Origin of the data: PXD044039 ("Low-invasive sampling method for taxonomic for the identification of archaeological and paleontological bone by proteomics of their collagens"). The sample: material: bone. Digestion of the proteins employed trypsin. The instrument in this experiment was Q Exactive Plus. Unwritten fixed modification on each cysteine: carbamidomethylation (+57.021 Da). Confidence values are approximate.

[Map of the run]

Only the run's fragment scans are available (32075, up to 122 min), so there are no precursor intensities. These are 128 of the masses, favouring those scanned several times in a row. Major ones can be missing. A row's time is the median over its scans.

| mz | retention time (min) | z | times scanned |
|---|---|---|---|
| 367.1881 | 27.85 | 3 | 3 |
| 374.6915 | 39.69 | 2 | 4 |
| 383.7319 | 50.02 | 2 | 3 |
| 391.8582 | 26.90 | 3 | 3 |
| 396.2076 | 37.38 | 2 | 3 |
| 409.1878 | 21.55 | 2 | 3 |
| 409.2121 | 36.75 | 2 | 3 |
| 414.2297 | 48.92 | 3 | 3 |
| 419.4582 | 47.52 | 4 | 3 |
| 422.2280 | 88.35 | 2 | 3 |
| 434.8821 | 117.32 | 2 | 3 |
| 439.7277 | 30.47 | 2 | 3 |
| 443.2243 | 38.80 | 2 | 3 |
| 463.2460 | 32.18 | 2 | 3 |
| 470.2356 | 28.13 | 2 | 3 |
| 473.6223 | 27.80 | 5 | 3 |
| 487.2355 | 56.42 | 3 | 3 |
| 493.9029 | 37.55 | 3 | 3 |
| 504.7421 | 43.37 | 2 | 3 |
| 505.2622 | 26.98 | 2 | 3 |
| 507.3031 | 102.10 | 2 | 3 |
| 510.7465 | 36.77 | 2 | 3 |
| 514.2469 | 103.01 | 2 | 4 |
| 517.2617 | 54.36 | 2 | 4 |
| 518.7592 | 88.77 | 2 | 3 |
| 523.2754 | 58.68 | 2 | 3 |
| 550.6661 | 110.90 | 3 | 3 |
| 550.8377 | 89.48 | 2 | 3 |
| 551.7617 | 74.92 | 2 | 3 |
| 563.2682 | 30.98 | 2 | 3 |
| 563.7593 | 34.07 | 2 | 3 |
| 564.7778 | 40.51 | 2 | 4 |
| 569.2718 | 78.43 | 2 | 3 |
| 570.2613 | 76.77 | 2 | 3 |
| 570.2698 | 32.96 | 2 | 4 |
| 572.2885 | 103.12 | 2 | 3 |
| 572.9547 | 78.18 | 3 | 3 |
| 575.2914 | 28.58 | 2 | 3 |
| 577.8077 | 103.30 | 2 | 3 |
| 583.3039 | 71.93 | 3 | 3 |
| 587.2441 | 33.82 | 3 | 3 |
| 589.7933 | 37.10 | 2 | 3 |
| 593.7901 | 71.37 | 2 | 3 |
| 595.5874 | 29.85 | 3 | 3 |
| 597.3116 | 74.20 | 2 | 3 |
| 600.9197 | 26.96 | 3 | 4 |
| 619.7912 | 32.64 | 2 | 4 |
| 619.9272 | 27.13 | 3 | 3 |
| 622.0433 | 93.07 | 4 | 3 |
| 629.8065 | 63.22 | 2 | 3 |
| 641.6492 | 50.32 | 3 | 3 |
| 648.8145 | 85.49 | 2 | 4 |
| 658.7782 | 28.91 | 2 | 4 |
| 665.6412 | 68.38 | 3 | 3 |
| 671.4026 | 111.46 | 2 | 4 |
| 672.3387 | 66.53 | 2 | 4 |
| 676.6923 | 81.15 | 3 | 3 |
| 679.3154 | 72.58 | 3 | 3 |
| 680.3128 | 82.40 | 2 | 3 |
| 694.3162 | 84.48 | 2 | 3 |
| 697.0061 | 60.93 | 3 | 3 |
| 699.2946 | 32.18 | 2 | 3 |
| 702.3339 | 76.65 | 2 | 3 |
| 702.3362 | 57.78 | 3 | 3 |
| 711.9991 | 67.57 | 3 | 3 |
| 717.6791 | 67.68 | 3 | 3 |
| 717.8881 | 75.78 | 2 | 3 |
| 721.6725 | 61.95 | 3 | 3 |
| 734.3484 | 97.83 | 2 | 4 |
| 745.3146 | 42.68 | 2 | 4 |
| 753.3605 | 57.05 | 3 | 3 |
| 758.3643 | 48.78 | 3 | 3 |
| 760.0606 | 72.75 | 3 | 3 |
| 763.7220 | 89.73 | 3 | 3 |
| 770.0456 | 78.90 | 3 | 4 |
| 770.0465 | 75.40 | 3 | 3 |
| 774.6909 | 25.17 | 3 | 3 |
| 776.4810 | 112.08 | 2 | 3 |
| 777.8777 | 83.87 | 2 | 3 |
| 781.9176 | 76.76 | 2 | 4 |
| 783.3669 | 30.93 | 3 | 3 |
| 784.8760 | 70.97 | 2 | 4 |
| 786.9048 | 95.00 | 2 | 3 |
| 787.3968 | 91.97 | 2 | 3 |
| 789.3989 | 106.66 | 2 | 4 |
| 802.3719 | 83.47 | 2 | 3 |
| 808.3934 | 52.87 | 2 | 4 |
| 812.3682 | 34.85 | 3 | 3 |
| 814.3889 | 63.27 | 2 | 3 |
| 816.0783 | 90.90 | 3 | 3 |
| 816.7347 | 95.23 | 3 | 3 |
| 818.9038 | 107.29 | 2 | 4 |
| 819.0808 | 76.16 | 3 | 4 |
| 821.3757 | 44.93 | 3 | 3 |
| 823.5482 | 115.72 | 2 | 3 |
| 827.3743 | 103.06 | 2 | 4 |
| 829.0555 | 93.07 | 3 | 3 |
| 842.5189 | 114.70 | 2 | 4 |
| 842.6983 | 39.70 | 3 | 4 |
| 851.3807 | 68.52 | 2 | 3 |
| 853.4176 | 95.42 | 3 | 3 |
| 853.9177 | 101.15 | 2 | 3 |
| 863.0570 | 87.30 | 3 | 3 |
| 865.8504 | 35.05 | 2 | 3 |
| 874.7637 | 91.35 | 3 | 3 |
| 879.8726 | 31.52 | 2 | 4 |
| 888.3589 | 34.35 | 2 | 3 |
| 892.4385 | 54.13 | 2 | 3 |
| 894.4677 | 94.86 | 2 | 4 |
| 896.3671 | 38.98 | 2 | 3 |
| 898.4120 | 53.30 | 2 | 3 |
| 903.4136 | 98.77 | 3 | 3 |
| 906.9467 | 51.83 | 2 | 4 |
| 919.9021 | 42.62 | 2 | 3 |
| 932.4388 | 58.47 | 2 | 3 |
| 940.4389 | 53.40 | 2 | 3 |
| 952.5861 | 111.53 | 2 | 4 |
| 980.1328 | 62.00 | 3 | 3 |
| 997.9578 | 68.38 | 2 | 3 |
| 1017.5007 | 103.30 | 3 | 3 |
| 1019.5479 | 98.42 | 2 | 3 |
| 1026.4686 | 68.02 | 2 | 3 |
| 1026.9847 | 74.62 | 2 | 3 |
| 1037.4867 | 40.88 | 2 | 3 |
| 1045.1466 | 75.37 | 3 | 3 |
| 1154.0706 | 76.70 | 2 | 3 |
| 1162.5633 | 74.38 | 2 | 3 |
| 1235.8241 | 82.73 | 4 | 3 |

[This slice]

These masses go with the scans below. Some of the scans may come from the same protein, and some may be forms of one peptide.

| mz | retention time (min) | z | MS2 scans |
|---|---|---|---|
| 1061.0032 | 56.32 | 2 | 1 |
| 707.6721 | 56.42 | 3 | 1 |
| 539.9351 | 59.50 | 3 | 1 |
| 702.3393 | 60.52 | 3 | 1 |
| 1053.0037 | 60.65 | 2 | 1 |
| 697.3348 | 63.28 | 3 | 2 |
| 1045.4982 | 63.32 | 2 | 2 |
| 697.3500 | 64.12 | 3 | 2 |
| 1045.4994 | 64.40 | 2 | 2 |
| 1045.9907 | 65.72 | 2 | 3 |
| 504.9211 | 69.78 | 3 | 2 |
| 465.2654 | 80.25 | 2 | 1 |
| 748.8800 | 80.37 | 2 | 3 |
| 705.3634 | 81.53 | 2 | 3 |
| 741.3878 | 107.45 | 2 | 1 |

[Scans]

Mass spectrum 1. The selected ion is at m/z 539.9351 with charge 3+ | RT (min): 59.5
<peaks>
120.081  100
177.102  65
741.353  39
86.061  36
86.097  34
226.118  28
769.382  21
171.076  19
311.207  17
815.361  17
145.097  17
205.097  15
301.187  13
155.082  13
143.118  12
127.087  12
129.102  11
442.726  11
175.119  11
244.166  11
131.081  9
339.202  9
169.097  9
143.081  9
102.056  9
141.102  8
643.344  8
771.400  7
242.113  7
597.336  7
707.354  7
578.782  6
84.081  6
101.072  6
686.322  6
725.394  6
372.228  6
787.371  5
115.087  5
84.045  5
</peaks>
First choice: GFSGLDGAKGDSGPAGPK (90%)
Source protein: Collagen alpha-1(I) chain (COL1A1, A0A250Y7T0, Castor canadensis)
Annotated peaks:
244.17,y2
301.19,y3
372.23,y4
578.78,y13++
707.35,y16++
205.10,b2
129.10,y1-H2O
177.10,a2
127.09,int. GP-CO
141.10,int. PA-CO
155.08,int. GP
169.10,int. PA
226.12,int. GPA
242.11,int. SGP
84.08,immonium K-NH3
86.10,immonium L/I
120.08,immonium F

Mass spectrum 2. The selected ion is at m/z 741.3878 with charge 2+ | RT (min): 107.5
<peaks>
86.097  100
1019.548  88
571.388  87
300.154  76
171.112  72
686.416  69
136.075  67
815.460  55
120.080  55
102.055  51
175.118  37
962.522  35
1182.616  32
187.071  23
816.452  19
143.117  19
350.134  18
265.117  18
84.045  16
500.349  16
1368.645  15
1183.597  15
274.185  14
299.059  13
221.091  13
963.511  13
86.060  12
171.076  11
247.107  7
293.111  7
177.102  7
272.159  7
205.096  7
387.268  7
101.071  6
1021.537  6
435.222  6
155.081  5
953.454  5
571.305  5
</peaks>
First choice: LGEYGFQ[Deamidated]N[Deamidated]ALIVR (99%)
Source protein: Albumin (ALB, P08835, Sus scrofa)
Annotated peaks:
175.12,y1
274.19,y2
387.27,y3
500.35,y4
571.39,y5
686.42,y6
815.46,y7
962.52,y8
1019.55,y9
1182.62,y10
171.11,b2
300.15,b3
143.12,a2
272.16,a3
177.10,int. GF-CO
187.07,int. GE
205.10,int. GF
221.09,int. YG
265.12,int. EY-CO
293.11,int. EY
350.13,int. GEY
84.05,immonium E-H2O
86.10,immonium L/I
102.06,immonium E
120.08,immonium F
136.08,immonium Y

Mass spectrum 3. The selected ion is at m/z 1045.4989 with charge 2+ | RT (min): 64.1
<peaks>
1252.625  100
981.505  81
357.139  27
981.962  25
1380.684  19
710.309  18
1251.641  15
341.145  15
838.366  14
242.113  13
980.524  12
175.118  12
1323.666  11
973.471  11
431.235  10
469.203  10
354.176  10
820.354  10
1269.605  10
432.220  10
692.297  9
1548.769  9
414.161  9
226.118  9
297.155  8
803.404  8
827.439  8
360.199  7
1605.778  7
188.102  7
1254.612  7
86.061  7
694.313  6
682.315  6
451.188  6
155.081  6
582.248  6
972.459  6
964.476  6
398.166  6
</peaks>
First choice: GSPGSDGPAGAPGTPGPQ[Deamidated]GIAGQR (80%); else something unlisted (20%)
Source protein: Collagen alpha-1(I) chain (COL1A1, A0A250Y7T0, Castor canadensis), if the peptide is right
Annotated peaks:
175.12,y1
360.20,y3
431.24,y4
827.44,y8
981.51,y10
973.47,y22++
242.11,b3
964.48,y10-NH3
226.12,int. GPA
297.16,int. PAGA
341.15,int. DGPA
357.14,int. PGSD
414.16,int. PGSDG

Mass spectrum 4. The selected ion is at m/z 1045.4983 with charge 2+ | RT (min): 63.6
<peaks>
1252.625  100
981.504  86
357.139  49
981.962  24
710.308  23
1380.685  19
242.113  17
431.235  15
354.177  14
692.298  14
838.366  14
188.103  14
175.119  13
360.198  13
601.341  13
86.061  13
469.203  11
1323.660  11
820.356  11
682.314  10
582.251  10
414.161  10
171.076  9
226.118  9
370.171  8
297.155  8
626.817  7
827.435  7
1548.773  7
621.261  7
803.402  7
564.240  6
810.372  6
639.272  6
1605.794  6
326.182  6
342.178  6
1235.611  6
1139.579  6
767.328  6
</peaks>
First choice: GSPGSDGPAGAPGTPGPQ[Deamidated]GIAGQR (85%); else something unlisted (15%)
Source protein: Collagen alpha-1(I) chain (COL1A1, A0A250Y7T0, Castor canadensis)
Annotated peaks:
175.12,y1
360.20,y3
431.24,y4
601.34,y6
827.44,y8
981.50,y10
1139.58,y12
242.11,b3
226.12,int. GPA
297.16,int. PAGA
357.14,int. PGSD
414.16,int. PGSDG

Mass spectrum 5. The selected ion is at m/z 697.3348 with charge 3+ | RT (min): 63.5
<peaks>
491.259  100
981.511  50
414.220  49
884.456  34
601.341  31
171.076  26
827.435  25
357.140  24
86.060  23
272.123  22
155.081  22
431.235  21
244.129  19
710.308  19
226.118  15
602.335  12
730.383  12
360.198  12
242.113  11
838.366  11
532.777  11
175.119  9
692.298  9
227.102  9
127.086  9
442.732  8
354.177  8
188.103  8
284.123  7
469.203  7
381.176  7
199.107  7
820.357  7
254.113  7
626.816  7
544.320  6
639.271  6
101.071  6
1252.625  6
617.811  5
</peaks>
The same neutral mass as scan 4, at another charge and at about the same time. The peaks in common include scan 4's b3, y1, y3, y4, y6, y8 and y10.
First choice: GSPGSDGPAGAPGTPGPQ[Deamidated]GIAGQR (90%)
Source protein: Collagen alpha-1(I) chain (COL1A1, A0A250Y7T0, Castor canadensis)
Annotated peaks:
175.12,y1
360.20,y3
431.24,y4
544.32,y5
601.34,y6
730.38,y7
827.44,y8
414.22,y8++
884.46,y9
442.73,y9++
981.51,y10
491.26,y10++
242.11,b3
532.78,y11-H2O++
127.09,int. PG-CO
155.08,int. PG
199.11,int. TP
226.12,int. GPA
227.10,int. PQ[Deamidated]
284.12,int. GPQ[Deamidated]
357.14,int. PGSD
381.18,int. PGPQ[Deamidated]
101.07,immonium Q

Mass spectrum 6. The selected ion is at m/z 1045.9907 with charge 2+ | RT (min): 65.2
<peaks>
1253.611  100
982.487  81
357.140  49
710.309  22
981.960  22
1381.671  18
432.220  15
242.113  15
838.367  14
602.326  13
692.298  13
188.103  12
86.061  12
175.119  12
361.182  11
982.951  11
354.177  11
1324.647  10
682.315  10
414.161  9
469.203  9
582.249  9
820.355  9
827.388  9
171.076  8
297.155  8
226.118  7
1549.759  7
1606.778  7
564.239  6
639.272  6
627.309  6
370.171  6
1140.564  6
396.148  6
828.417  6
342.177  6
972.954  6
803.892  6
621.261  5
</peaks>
Compared with scan 5, this peptide measures about 0.98 Da heavier. Shared peaks include that scan's b3 and y1. Moved by the same mass: scan 5's y3 to 361.18, y4 to 432.22, y6 to 602.33, y8 to 828.42, y10 to 982.49.
First choice: GSPGSDGPAGAPGTPGPQ[Deamidated]GIAGQ[Deamidated]R (85%); else something unlisted (15%)
Source protein: Collagen alpha-1(I) chain (COL1A1, A0A250Y7T0, Castor canadensis)
Annotated peaks:
175.12,y1
361.18,y3
432.22,y4
602.33,y6
828.42,y8
982.49,y10
1140.56,y12
242.11,b3
226.12,int. GPA
297.16,int. PAGA
357.14,int. PGSD
414.16,int. PGSDG

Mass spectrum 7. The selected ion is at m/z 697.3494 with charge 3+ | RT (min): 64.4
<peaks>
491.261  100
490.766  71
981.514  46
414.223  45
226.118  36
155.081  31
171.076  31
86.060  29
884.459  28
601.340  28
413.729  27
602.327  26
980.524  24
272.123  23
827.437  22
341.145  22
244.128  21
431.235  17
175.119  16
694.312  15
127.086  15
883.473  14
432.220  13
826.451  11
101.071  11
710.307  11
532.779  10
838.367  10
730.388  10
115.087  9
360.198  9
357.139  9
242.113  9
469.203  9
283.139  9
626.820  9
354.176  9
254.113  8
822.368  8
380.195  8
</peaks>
First choice: GSPGSDGPAGAPGTPGPQGIAGQR via the M+1 peak (80%); else GSPGSDGPAGAPGTPGPQ[Deamidated]GIAGQR (5%)
Source protein: Collagen alpha-1(I) chain (COL1A1, A0A250Y7T0, Castor canadensis)
Annotated peaks under the best match:
175.12,y1
360.20,y3
431.24,y4
601.34,y6
826.45,y8
413.73,y8++
883.47,y9
980.52,y10
490.77,y10++
242.11,b3
532.78,y11-NH3++
226.12,int. GPA
283.14,int. GPQ
341.15,int. DGPA
357.14,int. PGSD
101.07,immonium Q

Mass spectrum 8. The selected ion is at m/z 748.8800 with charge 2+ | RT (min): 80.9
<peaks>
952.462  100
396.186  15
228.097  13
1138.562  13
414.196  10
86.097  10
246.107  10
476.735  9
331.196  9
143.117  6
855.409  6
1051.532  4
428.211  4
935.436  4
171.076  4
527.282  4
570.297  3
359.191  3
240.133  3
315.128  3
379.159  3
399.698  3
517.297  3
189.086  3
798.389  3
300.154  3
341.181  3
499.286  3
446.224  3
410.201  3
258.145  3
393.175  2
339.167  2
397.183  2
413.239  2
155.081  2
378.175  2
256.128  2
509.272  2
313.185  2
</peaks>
First choice: STGISVPGPMGPSGPR (99%)
Source protein: Collagen alpha-1(I) chain (COL1A1, P02453, Bos taurus)
Annotated peaks:
570.30,y6
798.39,y8
399.70,y8++
855.41,y9
428.21,y9++
952.46,y10
476.74,y10++
1051.53,y11
1138.56,y12
189.09,b2
246.11,b3
359.19,b4
446.22,b5
935.44,y10-NH3
171.08,b2-H2O
228.10,b3-H2O
341.18,b4-H2O
527.28,b6-H2O
331.20,a4
155.08,int. PG
240.13,int. GIS-H2O
258.15,int. GIS
339.17,int. PSGP
86.10,immonium L/I

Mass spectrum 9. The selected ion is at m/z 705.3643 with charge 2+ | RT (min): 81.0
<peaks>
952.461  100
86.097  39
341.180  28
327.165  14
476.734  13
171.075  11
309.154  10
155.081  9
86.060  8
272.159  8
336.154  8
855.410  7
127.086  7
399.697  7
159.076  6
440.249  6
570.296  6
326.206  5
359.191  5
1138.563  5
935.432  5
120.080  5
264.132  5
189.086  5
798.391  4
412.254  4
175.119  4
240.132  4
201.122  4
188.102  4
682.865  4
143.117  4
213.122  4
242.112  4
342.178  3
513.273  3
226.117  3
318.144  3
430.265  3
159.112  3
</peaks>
Against scan 8, the neutral mass is about 87.03 Da lighter. Shared peaks include scan 8's y6, y8, y8++, y9, y10 and y10++. Moved by the same mass: scan 8's b3 to 159.08 (b2 here), b4 to 272.16 (b3 here), b5 to 359.19 (b4 here).
First choice: TGISVPGPMGPSGPR (99%)
Source protein: Collagen alpha-1(I) chain (COL1A1, P02453, Bos taurus)
Annotated peaks:
175.12,y1
513.27,y5
570.30,y6
798.39,y8
399.70,y8++
855.41,y9
952.46,y10
476.73,y10++
159.08,b2
272.16,b3
359.19,b4
935.43,y10-NH3
341.18,b4-H2O
440.25,b5-H2O
127.09,int. PG-CO
155.08,int. PG
201.12,int. IS
242.11,int. GPS
86.10,immonium L/I

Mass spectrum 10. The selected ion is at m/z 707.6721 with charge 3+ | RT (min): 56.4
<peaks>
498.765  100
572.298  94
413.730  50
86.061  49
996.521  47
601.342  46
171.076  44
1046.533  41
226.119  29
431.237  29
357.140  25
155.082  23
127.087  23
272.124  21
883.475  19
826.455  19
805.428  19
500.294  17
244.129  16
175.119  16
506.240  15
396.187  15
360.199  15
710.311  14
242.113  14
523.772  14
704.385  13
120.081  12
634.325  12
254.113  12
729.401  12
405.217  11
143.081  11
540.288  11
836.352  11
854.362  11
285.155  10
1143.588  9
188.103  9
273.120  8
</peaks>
First choice: GSPGSDGPAGAP[Oxidation]GTP[Oxidation]GPQGIAGQR (40%); else something unlisted (60%)
Source protein: Collagen alpha-1(I) chain (COL1A1, A0A250Y7T0, Castor canadensis), if the peptide is right
Annotated peaks:
175.12,y1
360.20,y3
431.24,y4
601.34,y6
729.40,y7
826.46,y8
413.73,y8++
883.48,y9
996.52,y10
498.77,y10++
634.33,y13++
242.11,b3
854.36,b11
405.22,y8-NH3++
540.29,y11-H2O++
836.35,b11-H2O
127.09,int. PG-CO
143.08,int. P[Oxidation]G-CO
155.08,int. PG
171.08,int. P[Oxidation]G
226.12,int. PQ
254.11,int. P[Oxidation]GT-H2O
272.12,int. P[Oxidation]GT
357.14,int. PGSD
396.19,int. P[Oxidation]GPQ

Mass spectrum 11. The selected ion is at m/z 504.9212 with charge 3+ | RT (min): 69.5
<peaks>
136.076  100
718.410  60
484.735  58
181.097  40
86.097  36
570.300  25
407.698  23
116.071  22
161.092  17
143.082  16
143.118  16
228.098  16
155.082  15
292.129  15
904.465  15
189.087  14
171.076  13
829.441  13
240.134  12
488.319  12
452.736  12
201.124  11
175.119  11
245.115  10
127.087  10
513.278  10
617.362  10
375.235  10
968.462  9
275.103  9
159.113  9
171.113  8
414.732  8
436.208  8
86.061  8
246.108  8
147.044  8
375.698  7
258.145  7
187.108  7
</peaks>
Relative to scan 8, this peptide measures about 16.00 Da heavier. Shared peaks include scan 8's b2, b3 and y6. Moved by the same mass, divided by the ion's charge: that scan's y8++ to 407.70, y9++ to 436.21, y10 to 968.46, y10++ to 484.74.
First choice: STGISVPGPM[Oxidation]GPSGPR (98%)
Source protein: Collagen alpha-1(I) chain (COL1A1, P02453, Bos taurus)
Annotated peaks:
175.12,y1
513.28,y5
570.30,y6
407.70,y8++
436.21,y9++
968.46,y10
484.74,y10++
189.09,b2
246.11,b3
375.70,y8-CH4SO++
904.47,y10-CH4SO
452.74,y10-CH4SO++
171.08,b2-H2O
228.10,b3-H2O
161.09,a2
240.13,int. GIS-H2O
258.15,int. GIS
86.10,immonium L/I

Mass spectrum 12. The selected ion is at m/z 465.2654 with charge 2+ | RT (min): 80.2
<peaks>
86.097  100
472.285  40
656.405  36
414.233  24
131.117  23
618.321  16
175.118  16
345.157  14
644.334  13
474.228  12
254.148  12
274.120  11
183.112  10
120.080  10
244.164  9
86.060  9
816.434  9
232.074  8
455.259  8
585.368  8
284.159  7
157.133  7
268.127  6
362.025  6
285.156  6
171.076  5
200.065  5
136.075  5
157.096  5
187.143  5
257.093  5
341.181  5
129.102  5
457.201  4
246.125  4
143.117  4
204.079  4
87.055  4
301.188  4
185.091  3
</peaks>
First choice: LCAIPSLR (99%)
Source protein: Albumin (ALB, P08835, Sus scrofa)
Annotated peaks:
175.12,y1
472.29,y4
585.37,y5
656.41,y6
816.43,y7
274.12,b2
345.16,b3
455.26,y4-NH3
246.13,a2
157.10,int. PS-CO
185.09,int. PS
204.08,int. CA-CO
232.07,int. CA
86.10,immonium L/I

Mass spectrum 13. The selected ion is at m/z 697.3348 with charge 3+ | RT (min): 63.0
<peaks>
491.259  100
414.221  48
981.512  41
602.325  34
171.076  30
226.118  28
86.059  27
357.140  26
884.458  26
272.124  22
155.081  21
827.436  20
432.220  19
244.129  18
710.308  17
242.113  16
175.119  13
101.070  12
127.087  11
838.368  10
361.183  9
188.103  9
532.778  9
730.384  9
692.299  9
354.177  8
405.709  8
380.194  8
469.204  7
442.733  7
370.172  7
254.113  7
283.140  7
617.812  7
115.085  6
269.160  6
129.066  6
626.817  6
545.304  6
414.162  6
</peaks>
Same precursor as scan 5. A modification may sit on another residue here, which would move the fragments between the two sites. Shared peaks include that scan's y1, y7, y8, y8++, y9, y9++, y10 and y10++.
First choice: GSPGSDGPAGAPGTPGPQGIAGQ[Deamidated]R (90%)
Source protein: Collagen alpha-1(I) chain (COL1A1, A0A250Y7T0, Castor canadensis)
Annotated peaks:
175.12,y1
361.18,y3
432.22,y4
545.30,y5
602.33,y6
730.38,y7
827.44,y8
414.22,y8++
884.46,y9
442.73,y9++
981.51,y10
491.26,y10++
242.11,b3
405.71,y8-NH3++
532.78,y11-H2O++
127.09,int. PG-CO
129.07,int. AG
155.08,int. PG
226.12,int. PQ
283.14,int. GPQ
357.14,int. PGSD
380.19,int. PGPQ
414.16,int. PGSDG
101.07,immonium Q

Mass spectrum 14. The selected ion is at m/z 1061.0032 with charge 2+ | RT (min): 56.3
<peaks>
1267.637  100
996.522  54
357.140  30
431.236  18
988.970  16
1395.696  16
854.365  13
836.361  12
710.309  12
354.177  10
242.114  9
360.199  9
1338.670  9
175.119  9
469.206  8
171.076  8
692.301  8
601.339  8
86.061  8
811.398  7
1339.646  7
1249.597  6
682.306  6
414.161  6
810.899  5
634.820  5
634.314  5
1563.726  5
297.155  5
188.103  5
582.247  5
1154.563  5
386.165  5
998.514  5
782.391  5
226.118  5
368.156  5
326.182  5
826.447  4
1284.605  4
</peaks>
Against scan 5, this peptide measures about 31.01 Da heavier. Shared peaks include that scan's b3, y1, y3, y4 and y6.
First choice: GSPGSDGPAGAP[Oxidation]GTP[Oxidation]GPQGIAGQR (70%); else something unlisted (30%)
Source protein: Collagen alpha-1(I) chain (COL1A1, A0A250Y7T0, Castor canadensis), if the peptide is right
Annotated peaks:
175.12,y1
360.20,y3
431.24,y4
601.34,y6
826.45,y8
996.52,y10
1267.64,y13
634.31,y13++
1338.67,y14
1395.70,y15
782.39,y17++
810.90,y18++
988.97,y22++
242.11,b3
386.17,b5
854.37,b11
368.16,b5-H2O
836.36,b11-H2O
171.08,int. P[Oxidation]G
226.12,int. PQ
297.16,int. PAGA
357.14,int. PGSD
414.16,int. PGSDG
634.82,y13++ isotope
811.40,y18++ isotope

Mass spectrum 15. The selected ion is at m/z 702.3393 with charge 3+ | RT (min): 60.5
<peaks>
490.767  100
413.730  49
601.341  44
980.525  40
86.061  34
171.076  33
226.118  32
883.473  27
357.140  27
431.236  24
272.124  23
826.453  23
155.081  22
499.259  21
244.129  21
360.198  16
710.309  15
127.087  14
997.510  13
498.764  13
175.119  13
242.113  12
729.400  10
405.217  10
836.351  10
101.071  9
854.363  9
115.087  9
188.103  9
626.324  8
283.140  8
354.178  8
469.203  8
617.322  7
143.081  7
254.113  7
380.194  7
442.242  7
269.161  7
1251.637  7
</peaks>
First choice: GSPGSDGPAGAP[Oxidation]GTPGPQGIAGQR (40%); else something unlisted (60%)
Source protein: Collagen alpha-1(I) chain (COL1A1, A0A250Y7T0, Castor canadensis), if the peptide is right
Annotated peaks:
175.12,y1
360.20,y3
431.24,y4
601.34,y6
729.40,y7
826.45,y8
413.73,y8++
883.47,y9
442.24,y9++
980.53,y10
490.77,y10++
1251.64,y13
626.32,y13++
242.11,b3
854.36,b11
405.22,y8-NH3++
617.32,y13-H2O++
836.35,b11-H2O
127.09,int. PG-CO
143.08,int. P[Oxidation]G-CO
155.08,int. PG
171.08,int. P[Oxidation]G
226.12,int. PQ
254.11,int. P[Oxidation]GT-H2O
272.12,int. P[Oxidation]GT
283.14,int. GPQ
357.14,int. PGSD
380.19,int. PGPQ
101.07,immonium Q

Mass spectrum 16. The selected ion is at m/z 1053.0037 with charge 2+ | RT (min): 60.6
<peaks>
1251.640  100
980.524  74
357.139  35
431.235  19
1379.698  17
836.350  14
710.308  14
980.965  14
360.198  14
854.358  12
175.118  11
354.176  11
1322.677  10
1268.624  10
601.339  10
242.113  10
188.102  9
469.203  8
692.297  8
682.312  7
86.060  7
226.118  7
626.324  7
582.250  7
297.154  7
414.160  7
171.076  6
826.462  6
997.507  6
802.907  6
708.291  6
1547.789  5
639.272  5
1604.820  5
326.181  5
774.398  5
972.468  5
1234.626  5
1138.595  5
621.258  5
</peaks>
Against scan 5, the neutral mass is about 15.01 Da heavier. Recurring here: scan 5's b3, y1, y3, y4 and y6.
First choice: GSPGSDGPAGAP[Oxidation]GTPGPQGIAGQR (90%)
Source protein: Collagen alpha-1(I) chain (COL1A1, A0A250Y7T0, Castor canadensis)
Annotated peaks:
175.12,y1
360.20,y3
431.24,y4
601.34,y6
980.52,y10
1138.60,y12
1251.64,y13
626.32,y13++
1322.68,y14
1379.70,y15
1547.79,y17
774.40,y17++
1604.82,y18
802.91,y18++
980.97,y22++
242.11,b3
854.36,b11
972.47,y22-NH3++
708.29,b9-H2O
836.35,b11-H2O
171.08,int. P[Oxidation]G
226.12,int. PQ
297.15,int. PAGA
357.14,int. PGSD
414.16,int. PGSDG

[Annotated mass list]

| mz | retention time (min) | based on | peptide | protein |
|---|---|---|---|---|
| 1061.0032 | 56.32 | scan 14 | GSPGSDGPAGAP[Oxidation]GTP[Oxidation]GPQGIAGQR (uncertain) | COL1A1, if the peptide is right |
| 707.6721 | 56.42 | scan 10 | GSPGSDGPAGAP[Oxidation]GTP[Oxidation]GPQGIAGQR (only a guess) | COL1A1, if the peptide is right |
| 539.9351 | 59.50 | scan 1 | GFSGLDGAKGDSGPAGPK | COL1A1 |
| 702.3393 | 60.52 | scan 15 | GSPGSDGPAGAP[Oxidation]GTPGPQGIAGQR (only a guess) | COL1A1, if the peptide is right |
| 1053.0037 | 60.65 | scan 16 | GSPGSDGPAGAP[Oxidation]GTPGPQGIAGQR | COL1A1 |
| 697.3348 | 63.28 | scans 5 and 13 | GSPGSDGPAGAPGTPGPQ[Deamidated]GIAGQR | COL1A1 |
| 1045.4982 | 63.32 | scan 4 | GSPGSDGPAGAPGTPGPQ[Deamidated]GIAGQR | COL1A1 |
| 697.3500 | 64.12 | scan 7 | GSPGSDGPAGAPGTPGPQGIAGQR via the M+1 peak (uncertain) | COL1A1 |
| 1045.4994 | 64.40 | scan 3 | GSPGSDGPAGAPGTPGPQ[Deamidated]GIAGQR (uncertain) | COL1A1, if the peptide is right |
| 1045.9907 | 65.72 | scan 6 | GSPGSDGPAGAPGTPGPQ[Deamidated]GIAGQ[Deamidated]R | COL1A1 |
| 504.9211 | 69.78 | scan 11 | STGISVPGPM[Oxidation]GPSGPR | COL1A1 |
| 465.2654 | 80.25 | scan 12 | LCAIPSLR | ALB |
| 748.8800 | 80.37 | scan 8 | STGISVPGPMGPSGPR | COL1A1 |
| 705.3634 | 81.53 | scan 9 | TGISVPGPMGPSGPR | COL1A1 |
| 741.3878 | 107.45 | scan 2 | LGEYGFQ[Deamidated]N[Deamidated]ALIVR | ALB |

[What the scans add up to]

- Scans 1, 4, 5, 6, 7, 13 and 16: 2 peptides of Collagen alpha-1(I) chain (COL1A1, A0A250Y7T0, Castor canadensis). These scans cover residues 265-282 and 931-954 of its 1460 residues. Scans 3, 10, 14 and 15 may belong here too.
- Scans 2 and 12: 2 peptides of Albumin (ALB, P08835, Sus scrofa). These scans cover residues 98-105 and 421-433 of its 607 residues.
- Scans 8, 9 and 11: 2 peptides of Collagen alpha-1(I) chain (COL1A1, P02453, Bos taurus). These scans cover residues 171-186 of its 1463 residues.